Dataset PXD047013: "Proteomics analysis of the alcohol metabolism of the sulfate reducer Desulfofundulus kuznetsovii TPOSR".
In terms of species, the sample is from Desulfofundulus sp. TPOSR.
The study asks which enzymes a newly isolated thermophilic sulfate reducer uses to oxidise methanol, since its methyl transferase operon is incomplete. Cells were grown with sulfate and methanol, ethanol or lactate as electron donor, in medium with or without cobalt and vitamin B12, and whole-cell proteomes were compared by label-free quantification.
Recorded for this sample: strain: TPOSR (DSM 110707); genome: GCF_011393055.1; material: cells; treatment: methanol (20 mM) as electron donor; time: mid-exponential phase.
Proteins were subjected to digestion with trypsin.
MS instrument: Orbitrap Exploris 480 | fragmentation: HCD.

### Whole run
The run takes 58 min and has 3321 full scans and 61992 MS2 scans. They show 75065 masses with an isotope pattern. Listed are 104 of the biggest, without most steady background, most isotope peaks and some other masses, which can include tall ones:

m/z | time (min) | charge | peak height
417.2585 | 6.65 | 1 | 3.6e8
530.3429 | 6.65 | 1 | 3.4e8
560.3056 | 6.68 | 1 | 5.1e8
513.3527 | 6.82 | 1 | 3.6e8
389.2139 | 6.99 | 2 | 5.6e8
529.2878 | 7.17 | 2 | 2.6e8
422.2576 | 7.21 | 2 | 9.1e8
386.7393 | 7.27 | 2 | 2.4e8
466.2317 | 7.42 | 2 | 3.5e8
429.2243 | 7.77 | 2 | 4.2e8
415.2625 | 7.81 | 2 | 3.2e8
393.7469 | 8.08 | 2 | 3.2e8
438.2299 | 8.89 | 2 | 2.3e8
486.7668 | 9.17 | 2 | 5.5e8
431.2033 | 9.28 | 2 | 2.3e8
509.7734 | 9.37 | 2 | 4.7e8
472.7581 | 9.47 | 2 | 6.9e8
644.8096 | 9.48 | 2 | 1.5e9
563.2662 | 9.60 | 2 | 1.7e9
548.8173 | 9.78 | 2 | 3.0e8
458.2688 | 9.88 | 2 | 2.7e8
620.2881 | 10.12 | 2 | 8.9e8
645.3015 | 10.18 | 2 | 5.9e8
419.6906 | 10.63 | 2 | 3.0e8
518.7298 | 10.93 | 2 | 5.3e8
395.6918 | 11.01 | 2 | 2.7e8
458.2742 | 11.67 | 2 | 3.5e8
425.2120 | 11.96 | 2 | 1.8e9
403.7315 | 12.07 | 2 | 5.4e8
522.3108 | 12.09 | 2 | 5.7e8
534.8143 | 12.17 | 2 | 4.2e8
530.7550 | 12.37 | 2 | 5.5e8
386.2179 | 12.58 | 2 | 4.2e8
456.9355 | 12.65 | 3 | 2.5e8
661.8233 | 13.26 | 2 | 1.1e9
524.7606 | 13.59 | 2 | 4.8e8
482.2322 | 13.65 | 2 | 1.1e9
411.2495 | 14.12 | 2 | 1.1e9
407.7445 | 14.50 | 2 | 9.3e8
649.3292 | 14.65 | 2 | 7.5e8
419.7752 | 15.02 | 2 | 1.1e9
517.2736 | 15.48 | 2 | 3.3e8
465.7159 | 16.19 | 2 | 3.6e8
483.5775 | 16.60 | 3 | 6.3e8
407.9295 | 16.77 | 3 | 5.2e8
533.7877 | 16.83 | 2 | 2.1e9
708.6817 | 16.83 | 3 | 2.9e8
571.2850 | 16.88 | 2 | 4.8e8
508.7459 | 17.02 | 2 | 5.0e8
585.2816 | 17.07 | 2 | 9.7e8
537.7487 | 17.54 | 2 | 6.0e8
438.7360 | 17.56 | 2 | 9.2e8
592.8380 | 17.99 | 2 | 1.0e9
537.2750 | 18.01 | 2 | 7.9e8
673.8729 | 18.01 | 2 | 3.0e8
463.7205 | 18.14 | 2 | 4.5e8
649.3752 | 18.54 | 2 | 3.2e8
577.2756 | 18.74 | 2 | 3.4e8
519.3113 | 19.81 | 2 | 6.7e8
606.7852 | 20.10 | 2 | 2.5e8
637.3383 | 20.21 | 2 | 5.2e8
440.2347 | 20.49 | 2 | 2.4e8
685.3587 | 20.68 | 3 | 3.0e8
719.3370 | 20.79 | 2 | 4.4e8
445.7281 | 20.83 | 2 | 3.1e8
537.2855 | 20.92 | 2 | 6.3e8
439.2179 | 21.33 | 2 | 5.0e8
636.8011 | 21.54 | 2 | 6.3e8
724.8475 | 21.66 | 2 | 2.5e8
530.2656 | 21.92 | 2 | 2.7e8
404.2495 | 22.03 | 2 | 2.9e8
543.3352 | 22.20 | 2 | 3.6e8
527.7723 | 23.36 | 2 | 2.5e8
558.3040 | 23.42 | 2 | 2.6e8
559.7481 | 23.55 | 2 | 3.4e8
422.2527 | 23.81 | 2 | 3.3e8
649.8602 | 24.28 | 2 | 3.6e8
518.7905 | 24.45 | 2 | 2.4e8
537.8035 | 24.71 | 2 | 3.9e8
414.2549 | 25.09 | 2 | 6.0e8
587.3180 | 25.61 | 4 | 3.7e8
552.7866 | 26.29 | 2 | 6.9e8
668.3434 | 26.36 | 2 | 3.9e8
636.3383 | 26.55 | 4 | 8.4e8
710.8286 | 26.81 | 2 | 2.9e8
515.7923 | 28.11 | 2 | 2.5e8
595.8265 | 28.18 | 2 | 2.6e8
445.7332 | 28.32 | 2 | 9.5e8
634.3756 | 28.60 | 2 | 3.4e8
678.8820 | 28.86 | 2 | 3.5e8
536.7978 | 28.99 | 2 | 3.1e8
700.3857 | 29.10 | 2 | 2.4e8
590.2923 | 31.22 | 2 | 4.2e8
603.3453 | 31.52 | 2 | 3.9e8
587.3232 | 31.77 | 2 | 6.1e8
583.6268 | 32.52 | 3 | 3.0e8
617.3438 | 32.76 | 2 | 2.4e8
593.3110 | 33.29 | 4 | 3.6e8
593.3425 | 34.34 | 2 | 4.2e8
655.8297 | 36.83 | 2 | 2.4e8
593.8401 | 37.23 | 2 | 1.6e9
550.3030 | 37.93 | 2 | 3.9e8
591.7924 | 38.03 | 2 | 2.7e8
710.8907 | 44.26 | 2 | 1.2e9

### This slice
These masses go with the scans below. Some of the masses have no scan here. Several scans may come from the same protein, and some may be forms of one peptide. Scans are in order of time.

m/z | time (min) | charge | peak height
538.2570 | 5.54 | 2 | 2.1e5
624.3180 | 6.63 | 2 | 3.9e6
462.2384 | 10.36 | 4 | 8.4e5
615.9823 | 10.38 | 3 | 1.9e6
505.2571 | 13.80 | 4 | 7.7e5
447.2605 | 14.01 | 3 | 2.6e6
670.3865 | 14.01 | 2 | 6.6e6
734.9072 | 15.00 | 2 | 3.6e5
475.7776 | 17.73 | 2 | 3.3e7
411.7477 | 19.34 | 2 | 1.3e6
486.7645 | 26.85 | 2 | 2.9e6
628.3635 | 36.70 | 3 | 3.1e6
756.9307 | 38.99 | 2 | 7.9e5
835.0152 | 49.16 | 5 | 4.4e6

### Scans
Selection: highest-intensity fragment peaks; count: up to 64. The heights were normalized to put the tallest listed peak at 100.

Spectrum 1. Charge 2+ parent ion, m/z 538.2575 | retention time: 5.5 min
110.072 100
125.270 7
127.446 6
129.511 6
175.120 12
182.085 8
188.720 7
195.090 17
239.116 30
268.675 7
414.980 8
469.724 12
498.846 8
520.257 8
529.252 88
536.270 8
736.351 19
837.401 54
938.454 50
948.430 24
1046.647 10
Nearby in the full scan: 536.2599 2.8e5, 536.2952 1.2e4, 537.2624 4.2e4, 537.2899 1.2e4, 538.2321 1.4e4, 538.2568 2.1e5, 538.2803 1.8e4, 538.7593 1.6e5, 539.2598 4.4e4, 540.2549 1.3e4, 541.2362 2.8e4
Ranked matches:
  HTTAESHHR: 0.99
Protein: ATP-dependent 6-phosphofructokinase (pfkA, A0A1M6DFJ2, Desulfofundulus thermosubterraneus)
Peak annotations: 110.072 is imm(H), 175.120 is y1, 239.116 is b2, 469.724 is y8(2+), 529.252 is precursor-H2O(2+), 536.270 is y4, 736.351 is y6, 837.401 is y7, 938.454 is y8

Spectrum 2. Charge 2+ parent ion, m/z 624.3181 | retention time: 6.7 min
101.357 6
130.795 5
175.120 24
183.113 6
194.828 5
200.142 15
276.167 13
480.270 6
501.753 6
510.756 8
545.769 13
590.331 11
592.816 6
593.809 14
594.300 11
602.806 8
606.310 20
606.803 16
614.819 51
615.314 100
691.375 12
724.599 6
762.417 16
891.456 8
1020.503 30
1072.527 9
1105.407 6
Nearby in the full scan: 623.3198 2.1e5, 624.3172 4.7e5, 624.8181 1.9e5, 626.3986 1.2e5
Ranked matches:
  QVEEATGKETR: 0.99
Protein: ATP-dependent 6-phosphofructokinase (pfkA, A0A1M6DFJ2, Desulfofundulus thermosubterraneus)
Peak annotations: 175.120 is y1, 200.142 is a2, 276.167 is y2, 501.753 is y9-H2O(2+), 510.756 is y9(2+), 590.331 is y5, 615.314 is precursor-H2O(2+), 691.375 is y6, 762.417 is y7, 891.456 is y8, 1020.503 is y9

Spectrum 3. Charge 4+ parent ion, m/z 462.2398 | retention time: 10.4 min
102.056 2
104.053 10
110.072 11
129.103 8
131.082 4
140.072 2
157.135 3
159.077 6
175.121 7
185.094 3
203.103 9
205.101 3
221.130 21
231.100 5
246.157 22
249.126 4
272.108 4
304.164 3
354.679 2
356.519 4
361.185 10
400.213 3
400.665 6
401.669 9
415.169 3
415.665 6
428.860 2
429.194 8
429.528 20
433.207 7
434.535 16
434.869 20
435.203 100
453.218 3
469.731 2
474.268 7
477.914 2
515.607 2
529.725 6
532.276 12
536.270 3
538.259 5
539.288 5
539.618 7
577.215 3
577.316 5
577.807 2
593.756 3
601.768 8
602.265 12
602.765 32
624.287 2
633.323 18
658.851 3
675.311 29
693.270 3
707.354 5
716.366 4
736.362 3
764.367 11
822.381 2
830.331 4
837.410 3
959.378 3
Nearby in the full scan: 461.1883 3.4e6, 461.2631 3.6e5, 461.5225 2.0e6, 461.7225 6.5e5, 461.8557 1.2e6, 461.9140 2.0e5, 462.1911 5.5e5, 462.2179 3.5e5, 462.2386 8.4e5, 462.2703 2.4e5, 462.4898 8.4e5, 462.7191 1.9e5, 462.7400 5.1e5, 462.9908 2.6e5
Relative to scan 1, the neutral mass is about 770.43 Da heavier. The peaks in common include scan 1's y1, y4, y6, y7 and y8(2+).
Ranked matches:
  TEALDKLHTTAESHHR: 0.90
Protein: ATP-dependent 6-phosphofructokinase (pfkA, A0A1M6DFJ2, Desulfofundulus thermosubterraneus)
Peak annotations: 102.056 is imm(E), 110.072 is imm(H), 175.121 is y1, 203.103 is a2, 231.100 is b2, 469.731 is y8(2+), 477.914 is y12(3+), 515.607 is y13(3+), 536.270 is y4, 538.259 is y9(2+), 539.288 is y14(3+), 539.618 is y14(3+) M+1, 658.851 is y11(2+), 707.354 is y12-H2O(2+), 716.366 is y12(2+), 736.362 is y6, 837.410 is y7

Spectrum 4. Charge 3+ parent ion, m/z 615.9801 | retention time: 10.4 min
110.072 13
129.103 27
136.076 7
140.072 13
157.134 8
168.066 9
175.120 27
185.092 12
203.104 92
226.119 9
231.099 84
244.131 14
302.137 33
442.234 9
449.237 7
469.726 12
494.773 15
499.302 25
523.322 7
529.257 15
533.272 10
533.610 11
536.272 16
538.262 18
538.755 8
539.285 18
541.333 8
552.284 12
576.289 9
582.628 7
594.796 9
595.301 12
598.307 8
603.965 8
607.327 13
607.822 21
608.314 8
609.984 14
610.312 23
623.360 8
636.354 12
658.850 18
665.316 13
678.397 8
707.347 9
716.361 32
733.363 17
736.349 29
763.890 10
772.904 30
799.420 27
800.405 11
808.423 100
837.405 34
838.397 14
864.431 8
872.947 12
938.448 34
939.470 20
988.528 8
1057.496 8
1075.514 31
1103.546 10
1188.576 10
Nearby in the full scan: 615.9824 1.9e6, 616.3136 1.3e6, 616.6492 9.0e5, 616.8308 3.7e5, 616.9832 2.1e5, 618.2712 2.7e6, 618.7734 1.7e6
Same neutral mass as scan 3, in a different charge state and at about the same time. The peaks in common include scan 3's y4, y6, y7, y8(2+), y9(2+), y11(2+), y12(2+) and y14(3+).
Ranked matches:
  TEALDKLHTTAESHHR: 0.99
Protein: ATP-dependent 6-phosphofructokinase (pfkA, A0A1M6DFJ2, Desulfofundulus thermosubterraneus)
Peak annotations: 110.072 is imm(H), 175.120 is y1, 203.104 is a2, 231.099 is b2, 244.131 is DK internal, 302.137 is b3, 449.237 is y3, 469.726 is y8(2+), 529.257 is y9-H2O(2+), 536.272 is y4, 538.262 is y9(2+), 539.285 is y14(3+), 594.796 is y10(2+), 595.301 is y10(2+) M+1, 609.984 is precursor-H2O(3+), 610.312 is precursor-NH3(3+), 658.850 is y11(2+), 665.316 is y5, 707.347 is y12-H2O(2+), 716.361 is y12(2+), 736.349 is y6, 763.890 is y13-H2O(2+), 772.904 is y13(2+), 799.420 is y14-H2O(2+), 808.423 is y14(2+), 837.405 is y7, 864.431 is y15-NH3(2+), 872.947 is y15(2+), 938.448 is y8, 1057.496 is y9-H2O, 1075.514 is y9, 1188.576 is y10

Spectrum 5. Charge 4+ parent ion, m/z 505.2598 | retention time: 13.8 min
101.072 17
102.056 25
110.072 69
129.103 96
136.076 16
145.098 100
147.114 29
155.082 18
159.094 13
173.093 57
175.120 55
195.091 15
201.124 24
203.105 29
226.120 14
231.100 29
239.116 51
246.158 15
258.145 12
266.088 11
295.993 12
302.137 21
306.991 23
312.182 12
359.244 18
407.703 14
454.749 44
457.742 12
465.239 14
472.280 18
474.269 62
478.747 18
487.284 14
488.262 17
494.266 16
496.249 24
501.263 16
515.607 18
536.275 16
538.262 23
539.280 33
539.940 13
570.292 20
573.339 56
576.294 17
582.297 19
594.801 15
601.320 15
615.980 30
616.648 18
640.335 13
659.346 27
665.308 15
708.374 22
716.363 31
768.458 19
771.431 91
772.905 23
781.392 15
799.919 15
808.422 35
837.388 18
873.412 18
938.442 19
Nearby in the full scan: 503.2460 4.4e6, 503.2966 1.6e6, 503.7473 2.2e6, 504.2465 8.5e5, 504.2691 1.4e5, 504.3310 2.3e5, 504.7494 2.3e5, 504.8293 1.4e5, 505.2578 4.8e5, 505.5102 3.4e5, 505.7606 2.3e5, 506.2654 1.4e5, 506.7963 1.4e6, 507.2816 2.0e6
Compared with scan 3, the neutral mass is about 172.08 Da heavier. Shared peaks include scan 3's y1, y4, y9(2+), y12(2+), y13(3+) and y14(3+).
Ranked matches:
  TATEALDKLHTTAESHHR: 0.99
Protein: ATP-dependent 6-phosphofructokinase (pfkA, A0A1M6DFJ2, Desulfofundulus thermosubterraneus)
Peak annotations: 102.056 is imm(E), 110.072 is imm(H), 145.098 is a2, 155.082 is b2-H2O, 173.093 is b2, 175.120 is y1, 302.137 is ATE internal, 312.182 is y2, 515.607 is y13(3+), 536.275 is y4, 538.262 is y9(2+), 539.280 is y14(3+), 582.297 is y15(3+), 594.801 is y10(2+), 615.980 is y16(3+), 665.308 is y5, 716.363 is y12(2+), 772.905 is y13(2+), 799.919 is y14-NH3(2+), 808.422 is y14(2+), 837.388 is y7, 938.442 is y8

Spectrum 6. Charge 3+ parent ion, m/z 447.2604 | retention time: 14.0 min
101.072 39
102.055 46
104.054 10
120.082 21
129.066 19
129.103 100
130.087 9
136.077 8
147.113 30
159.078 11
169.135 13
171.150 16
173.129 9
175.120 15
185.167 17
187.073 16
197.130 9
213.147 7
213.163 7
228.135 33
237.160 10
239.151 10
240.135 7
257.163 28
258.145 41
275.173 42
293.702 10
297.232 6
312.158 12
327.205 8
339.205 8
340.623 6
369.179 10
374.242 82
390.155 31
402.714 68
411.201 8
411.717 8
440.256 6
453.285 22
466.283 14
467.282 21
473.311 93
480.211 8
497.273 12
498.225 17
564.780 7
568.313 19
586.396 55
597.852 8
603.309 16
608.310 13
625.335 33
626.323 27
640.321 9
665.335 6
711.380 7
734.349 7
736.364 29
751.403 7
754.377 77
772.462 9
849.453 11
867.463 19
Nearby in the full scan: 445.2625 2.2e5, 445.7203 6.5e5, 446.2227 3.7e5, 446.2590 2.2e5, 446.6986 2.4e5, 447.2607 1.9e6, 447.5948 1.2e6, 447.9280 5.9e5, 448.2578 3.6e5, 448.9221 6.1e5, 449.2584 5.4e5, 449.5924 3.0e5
Ranked matches:
  GAKPVDGELVVQK: 0.99
Protein: ATP-dependent 6-phosphofructokinase (pfkA, A0A1M6DFJ2, Desulfofundulus thermosubterraneus)
Peak annotations: 101.072 is a2, 102.055 is imm(E), 120.082 is b3-H2O(2+), 129.066 is b2, 129.103 is y1-H2O, 130.087 is y1-NH3, 147.113 is y1, 159.078 is GE-CO internal, 169.135 is PV-CO internal, 185.167 is LV-CO internal, 187.073 is GE internal, 197.130 is PV internal, 213.163 is LV internal, 228.135 is VQ internal, 237.160 is y4(2+), 239.151 is b3-H2O, 240.135 is b3-NH3, 257.163 is b3, 258.145 is y2-NH3, 275.173 is y2, 293.702 is y5(2+), 312.158 is PVD internal, 327.205 is VVQ internal, 369.179 is b8-NH3(2+), 374.242 is y3, 440.256 is KPVD internal, 453.285 is b5, 473.311 is y4, 498.225 is PVDGE internal, 568.313 is b6, 586.396 is y5, 608.310 is b7-NH3, 625.335 is b7, 736.364 is b8-H2O, 754.377 is b8, 772.462 is y7, 849.453 is b9-H2O, 867.463 is b9

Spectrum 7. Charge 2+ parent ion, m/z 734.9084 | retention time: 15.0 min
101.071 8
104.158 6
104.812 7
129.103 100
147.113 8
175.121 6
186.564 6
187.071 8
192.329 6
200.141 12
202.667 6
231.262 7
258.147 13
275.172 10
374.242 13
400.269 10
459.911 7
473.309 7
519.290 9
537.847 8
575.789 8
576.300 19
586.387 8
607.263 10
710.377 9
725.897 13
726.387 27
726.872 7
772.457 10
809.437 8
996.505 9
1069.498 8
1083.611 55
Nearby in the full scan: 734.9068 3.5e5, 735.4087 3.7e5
Compared with scan 6, the neutral mass is about 129.04 Da heavier. Shared peaks include scan 6's y1, y2, y3, y4, y5 and y7. Moved by the same mass: scan 6's b9 to 996.505 (b10 here).
Ranked matches:
  EGAKPVDGELVVQK: 0.99
Protein: ATP-dependent 6-phosphofructokinase (pfkA, A0A1M6DFJ2, Desulfofundulus thermosubterraneus)
Peak annotations: 101.071 is imm(Q), 129.103 is y1-H2O, 147.113 is y1, 187.071 is b2, 200.141 is AK internal, 258.147 is y2-NH3, 275.172 is y2, 374.242 is y3, 473.309 is y4, 586.387 is y5, 725.897 is precursor-H2O(2+), 726.387 is precursor-NH3(2+), 772.457 is y7, 996.505 is b10, 1083.611 is y10

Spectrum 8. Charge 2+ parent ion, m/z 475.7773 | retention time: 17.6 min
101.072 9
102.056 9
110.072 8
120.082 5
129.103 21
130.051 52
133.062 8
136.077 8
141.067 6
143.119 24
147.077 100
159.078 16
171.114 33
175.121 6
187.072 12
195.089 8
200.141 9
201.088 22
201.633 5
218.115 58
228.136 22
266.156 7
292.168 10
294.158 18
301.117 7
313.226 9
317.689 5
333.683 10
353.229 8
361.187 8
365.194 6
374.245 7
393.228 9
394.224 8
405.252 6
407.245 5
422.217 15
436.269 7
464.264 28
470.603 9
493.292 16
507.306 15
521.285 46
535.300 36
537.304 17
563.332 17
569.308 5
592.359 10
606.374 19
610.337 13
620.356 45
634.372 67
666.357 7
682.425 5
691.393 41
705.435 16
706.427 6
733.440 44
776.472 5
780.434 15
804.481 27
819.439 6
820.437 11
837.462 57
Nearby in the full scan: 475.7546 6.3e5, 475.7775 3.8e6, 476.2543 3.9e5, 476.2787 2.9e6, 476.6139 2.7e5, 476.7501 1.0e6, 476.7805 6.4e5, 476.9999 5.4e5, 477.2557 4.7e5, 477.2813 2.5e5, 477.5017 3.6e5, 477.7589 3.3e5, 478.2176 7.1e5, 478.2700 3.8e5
Ranked matches:
  LGGIGHVVAQ: 0.99
Protein: ATP-dependent 6-phosphofructokinase (pfkA, A0A1M6DFJ2, Desulfofundulus thermosubterraneus)
Peak annotations: 101.072 is imm(Q), 110.072 is imm(H), 130.051 is y1-NH3, 143.119 is a2, 147.077 is y1, 171.114 is b2, 195.089 is GH internal, 200.141 is a3, 201.088 is y2-NH3, 218.115 is y2, 228.136 is b3, 294.158 is GHV internal, 317.689 is b7(2+), 365.194 is GIGH internal, 393.228 is GHVV internal, 407.245 is IGHV internal, 507.306 is a6, 535.300 is b6, 606.374 is a7, 610.337 is y6, 634.372 is b7, 733.440 is b8, 780.434 is y8, 804.481 is b9, 820.437 is y9-NH3, 837.462 is y9

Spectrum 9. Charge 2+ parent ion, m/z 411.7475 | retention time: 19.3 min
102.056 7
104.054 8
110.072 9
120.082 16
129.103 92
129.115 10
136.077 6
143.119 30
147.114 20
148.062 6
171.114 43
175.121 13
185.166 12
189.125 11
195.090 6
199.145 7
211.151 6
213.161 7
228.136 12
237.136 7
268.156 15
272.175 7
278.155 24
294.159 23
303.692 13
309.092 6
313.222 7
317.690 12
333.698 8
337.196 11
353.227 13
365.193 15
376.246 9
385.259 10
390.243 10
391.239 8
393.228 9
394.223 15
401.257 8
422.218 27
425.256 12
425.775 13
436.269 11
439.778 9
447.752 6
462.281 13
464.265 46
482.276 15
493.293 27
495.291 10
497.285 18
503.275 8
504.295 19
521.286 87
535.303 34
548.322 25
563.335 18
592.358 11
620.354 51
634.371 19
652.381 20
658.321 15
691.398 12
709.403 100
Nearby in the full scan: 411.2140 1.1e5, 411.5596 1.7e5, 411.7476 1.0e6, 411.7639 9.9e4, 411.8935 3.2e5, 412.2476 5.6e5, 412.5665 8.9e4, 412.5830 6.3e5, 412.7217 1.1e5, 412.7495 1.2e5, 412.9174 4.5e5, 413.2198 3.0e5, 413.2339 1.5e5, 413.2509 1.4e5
Relative to scan 8, the neutral mass is about 128.06 Da lighter. Shared peaks include that scan's b2, b3, b6, b7 and b7(2+). Moved by the same mass: scan 8's y6 to 482.276 (y5 here), y8 to 652.381 (y7 here), y9 to 709.403 (y8 here).
Ranked matches:
  LGGIGHVVA: 0.99
Protein: ATP-dependent 6-phosphofructokinase (pfkA, A0A1M6DFJ2, Desulfofundulus thermosubterraneus)
Peak annotations: 110.072 is imm(H), 143.119 is a2, 171.114 is b2, 189.125 is y2, 228.136 is b3, 268.156 is b6(2+), 294.159 is GHV internal, 317.690 is b7(2+), 365.193 is GIGH internal, 393.228 is GHVV internal, 425.256 is y4, 482.276 is y5, 535.303 is b6, 634.371 is b7, 652.381 is y7, 709.403 is y8

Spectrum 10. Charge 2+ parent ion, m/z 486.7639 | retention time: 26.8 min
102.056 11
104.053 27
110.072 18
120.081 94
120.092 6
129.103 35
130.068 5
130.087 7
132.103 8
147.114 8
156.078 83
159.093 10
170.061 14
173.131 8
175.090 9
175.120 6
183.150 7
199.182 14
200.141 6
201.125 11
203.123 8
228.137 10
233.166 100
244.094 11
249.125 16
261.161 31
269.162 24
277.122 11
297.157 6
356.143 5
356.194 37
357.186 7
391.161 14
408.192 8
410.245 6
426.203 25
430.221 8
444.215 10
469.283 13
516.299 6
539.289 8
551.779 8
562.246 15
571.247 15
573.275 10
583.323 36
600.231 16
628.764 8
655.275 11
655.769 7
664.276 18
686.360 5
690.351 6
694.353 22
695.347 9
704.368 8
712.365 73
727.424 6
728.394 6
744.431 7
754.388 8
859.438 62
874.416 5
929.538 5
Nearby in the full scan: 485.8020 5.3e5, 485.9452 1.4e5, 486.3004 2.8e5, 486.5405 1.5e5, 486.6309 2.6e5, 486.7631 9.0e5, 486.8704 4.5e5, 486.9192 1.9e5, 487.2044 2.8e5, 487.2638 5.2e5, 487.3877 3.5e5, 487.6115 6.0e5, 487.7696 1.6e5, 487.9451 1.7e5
Ranked matches:
  IFENISIH: 0.99
Protein: ATP-dependent 6-phosphofructokinase (pfkA, A0A1M6DFJ2, Desulfofundulus thermosubterraneus)
Peak annotations: 102.056 is imm(E), 110.072 is imm(H), 120.081 is imm(F), 156.078 is y1, 173.131 is IS-CO internal, 200.141 is NI-CO internal, 201.125 is IS internal, 228.137 is NI internal, 233.166 is a2, 244.094 is EN internal, 249.125 is FE-CO internal, 261.161 is b2, 269.162 is y2, 277.122 is FE internal, 356.194 is y3, 391.161 is FEN internal, 430.221 is y7(2+), 444.215 is ENIS internal, 469.283 is y4, 583.323 is y5, 686.360 is b6-H2O, 694.353 is y6-H2O, 695.347 is y6-NH3, 704.368 is b6, 712.365 is y6, 859.438 is y7

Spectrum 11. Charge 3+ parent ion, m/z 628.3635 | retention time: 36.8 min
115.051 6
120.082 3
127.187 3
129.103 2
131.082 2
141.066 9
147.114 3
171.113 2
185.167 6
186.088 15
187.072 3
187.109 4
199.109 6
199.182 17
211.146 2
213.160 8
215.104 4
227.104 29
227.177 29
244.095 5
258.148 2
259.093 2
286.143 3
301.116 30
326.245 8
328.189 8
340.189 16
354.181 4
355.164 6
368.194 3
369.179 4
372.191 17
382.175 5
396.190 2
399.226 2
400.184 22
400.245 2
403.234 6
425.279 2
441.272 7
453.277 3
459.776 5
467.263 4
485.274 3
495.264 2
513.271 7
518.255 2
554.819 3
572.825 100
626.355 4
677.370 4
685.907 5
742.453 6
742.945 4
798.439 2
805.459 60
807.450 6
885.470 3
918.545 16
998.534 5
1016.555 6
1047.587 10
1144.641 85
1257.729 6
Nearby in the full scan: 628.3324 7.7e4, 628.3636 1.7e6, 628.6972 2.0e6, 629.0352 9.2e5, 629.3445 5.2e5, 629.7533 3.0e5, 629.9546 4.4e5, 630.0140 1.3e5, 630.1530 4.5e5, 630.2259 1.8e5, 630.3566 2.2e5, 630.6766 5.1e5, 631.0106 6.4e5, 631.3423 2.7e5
Ranked matches:
  GGADVILIPEIPYRIEK: 0.99
Protein: ATP-dependent 6-phosphofructokinase (pfkA, A0A1M6DFJ2, Desulfofundulus thermosubterraneus)
Peak annotations: 115.051 is b2, 129.103 is y1-H2O, 147.114 is y1, 185.167 is VI-CO internal, 186.088 is b3, 187.072 is AD internal, 187.109 is DV-CO internal, 199.109 is PE-CO internal, 199.182 is IL-CO internal, 211.146 is IP internal, 213.160 is VI internal, 215.104 is DV internal, 227.104 is PE internal, 227.177 is IL internal, 244.095 is GAD internal, 258.148 is y2-H2O, 286.143 is ADV internal, 301.116 is b4, 326.245 is VIL internal, 328.189 is DVI internal, 340.189 is IPE internal, 372.191 is a5, 382.175 is b5-H2O, 399.226 is ADVI internal, 400.184 is b5, 403.234 is y6(2+), 441.272 is DVIL internal, 459.776 is y7(2+), 485.274 is a6, 495.264 is b6-H2O, 513.271 is b6, 572.825 is y9(2+), 626.355 is b7, 685.907 is y11(2+), 742.453 is y12(2+), 805.459 is y6, 918.545 is y7, 1047.587 is y8, 1144.641 is y9, 1257.729 is y10

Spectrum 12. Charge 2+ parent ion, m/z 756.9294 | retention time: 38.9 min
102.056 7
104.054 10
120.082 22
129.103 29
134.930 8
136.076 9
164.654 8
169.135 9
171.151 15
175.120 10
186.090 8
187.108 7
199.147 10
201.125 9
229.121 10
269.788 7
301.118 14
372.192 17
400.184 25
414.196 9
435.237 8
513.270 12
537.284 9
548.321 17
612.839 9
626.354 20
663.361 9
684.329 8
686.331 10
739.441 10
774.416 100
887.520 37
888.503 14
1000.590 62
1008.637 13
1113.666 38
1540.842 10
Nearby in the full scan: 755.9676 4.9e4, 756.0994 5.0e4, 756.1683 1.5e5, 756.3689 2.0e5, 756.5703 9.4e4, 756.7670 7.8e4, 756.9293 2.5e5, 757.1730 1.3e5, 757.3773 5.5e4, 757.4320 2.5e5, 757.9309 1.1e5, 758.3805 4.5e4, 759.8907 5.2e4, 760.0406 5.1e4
Relative to scan 11, this peptide measures about 370.22 Da lighter. Shared peaks include scan 11's b3, b4, b5, b6 and b7. Moved by the same mass: that scan's y6 to 435.237 (y3 here), y7 to 548.321 (y4 here), y9 to 774.416 (y6 here).
Ranked matches:
  GGADVILIPEIPYR: 0.99
Protein: ATP-dependent 6-phosphofructokinase (pfkA, A0A1M6DFJ2, Desulfofundulus thermosubterraneus)
Peak annotations: 102.056 is imm(E), 136.076 is imm(Y), 175.120 is y1, 186.090 is b3, 301.118 is b4, 372.192 is a5, 400.184 is b5, 435.237 is y3, 513.270 is b6, 548.321 is y4, 626.354 is b7, 739.441 is b8, 774.416 is y6, 1000.590 is y8, 1113.666 is y9

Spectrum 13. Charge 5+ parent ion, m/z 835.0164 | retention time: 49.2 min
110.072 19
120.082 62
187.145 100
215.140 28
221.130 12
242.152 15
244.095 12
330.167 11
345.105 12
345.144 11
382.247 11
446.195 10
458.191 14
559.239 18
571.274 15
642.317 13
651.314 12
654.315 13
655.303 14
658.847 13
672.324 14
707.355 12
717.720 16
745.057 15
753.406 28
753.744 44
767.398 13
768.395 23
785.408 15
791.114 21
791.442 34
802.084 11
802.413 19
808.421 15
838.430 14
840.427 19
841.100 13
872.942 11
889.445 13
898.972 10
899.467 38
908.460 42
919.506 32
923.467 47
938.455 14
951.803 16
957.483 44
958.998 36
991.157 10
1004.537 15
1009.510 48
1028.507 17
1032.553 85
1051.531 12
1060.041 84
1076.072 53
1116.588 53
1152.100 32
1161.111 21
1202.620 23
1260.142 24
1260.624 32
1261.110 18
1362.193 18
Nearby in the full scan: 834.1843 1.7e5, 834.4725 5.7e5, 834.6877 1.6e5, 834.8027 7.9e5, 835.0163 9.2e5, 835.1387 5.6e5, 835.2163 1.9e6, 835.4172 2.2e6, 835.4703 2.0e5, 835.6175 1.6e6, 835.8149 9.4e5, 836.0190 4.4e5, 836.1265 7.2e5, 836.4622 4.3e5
Relative to scan 4, the neutral mass is about 2325.13 Da heavier. Shared peaks include that scan's y8, y11(2+), y14(2+) and y15(2+).
Ranked matches:
  TIDNDLLATDQTFGFDTALTTATEALDKLHTTAESHHR: 0.99
Protein: ATP-dependent 6-phosphofructokinase (pfkA, A0A1M6DFJ2, Desulfofundulus thermosubterraneus)
Peak annotations: 110.072 is imm(H), 120.082 is imm(F), 187.145 is a2, 215.140 is b2, 244.095 is DQ internal, 330.167 is b3, 345.105 is DND internal, 345.144 is TDQ internal, 458.191 is IDND internal, 559.239 is b5, 654.315 is b6-H2O, 655.303 is b6-NH3, 658.847 is y11(2+), 672.324 is b6, 707.355 is y12-H2O(2+), 767.398 is b7-H2O, 768.395 is y21(3+), 785.408 is b7, 802.084 is y22(3+), 802.413 is y22(3+) M+1, 808.421 is y14(2+), 838.430 is b8-H2O, 840.427 is y23(3+), 872.942 is y15(2+), 889.445 is y24(3+), 908.460 is y25(3+), 923.467 is y16(2+), 938.455 is y8, 957.483 is b9, 958.998 is y17(2+), 991.157 is y27(3+), 1009.510 is y18(2+), 1051.531 is y19-NH3(2+), 1060.041 is y19(2+), 1116.588 is y20(2+), 1152.100 is y21(2+), 1202.620 is y22(2+), 1260.142 is y23(2+), 1362.193 is y25(2+)

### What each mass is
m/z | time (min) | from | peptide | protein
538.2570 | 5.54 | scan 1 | HTTAESHHR | pfkA
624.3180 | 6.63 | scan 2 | QVEEATGKETR | pfkA
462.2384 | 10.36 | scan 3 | TEALDKLHTTAESHHR | pfkA
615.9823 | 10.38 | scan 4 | TEALDKLHTTAESHHR | pfkA
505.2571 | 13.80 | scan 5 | TATEALDKLHTTAESHHR | pfkA
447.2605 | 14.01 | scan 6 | GAKPVDGELVVQK | pfkA
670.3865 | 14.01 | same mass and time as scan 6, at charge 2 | GAKPVDGELVVQK | pfkA
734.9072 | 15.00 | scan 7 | EGAKPVDGELVVQK | pfkA
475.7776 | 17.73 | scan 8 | LGGIGHVVAQ | pfkA
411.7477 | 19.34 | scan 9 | LGGIGHVVA | pfkA
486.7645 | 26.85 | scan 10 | IFENISIH | pfkA
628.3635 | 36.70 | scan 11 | GGADVILIPEIPYRIEK | pfkA
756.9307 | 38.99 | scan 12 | GGADVILIPEIPYR | pfkA
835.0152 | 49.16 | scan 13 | TIDNDLLATDQTFGFDTALTTATEALDKLHTTAESHHR | pfkA

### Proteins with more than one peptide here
- Scans 1, 2, 3, 4, 5, 6, 7, 8, 9, 10, 11, 12 and 13: 12 peptides of ATP-dependent 6-phosphofructokinase (pfkA, A0A1M6DFJ2, Desulfofundulus thermosubterraneus). These scans cover residues 103-110, 143-180, 202-218, 240-253 and 264-284 of its 366 residues.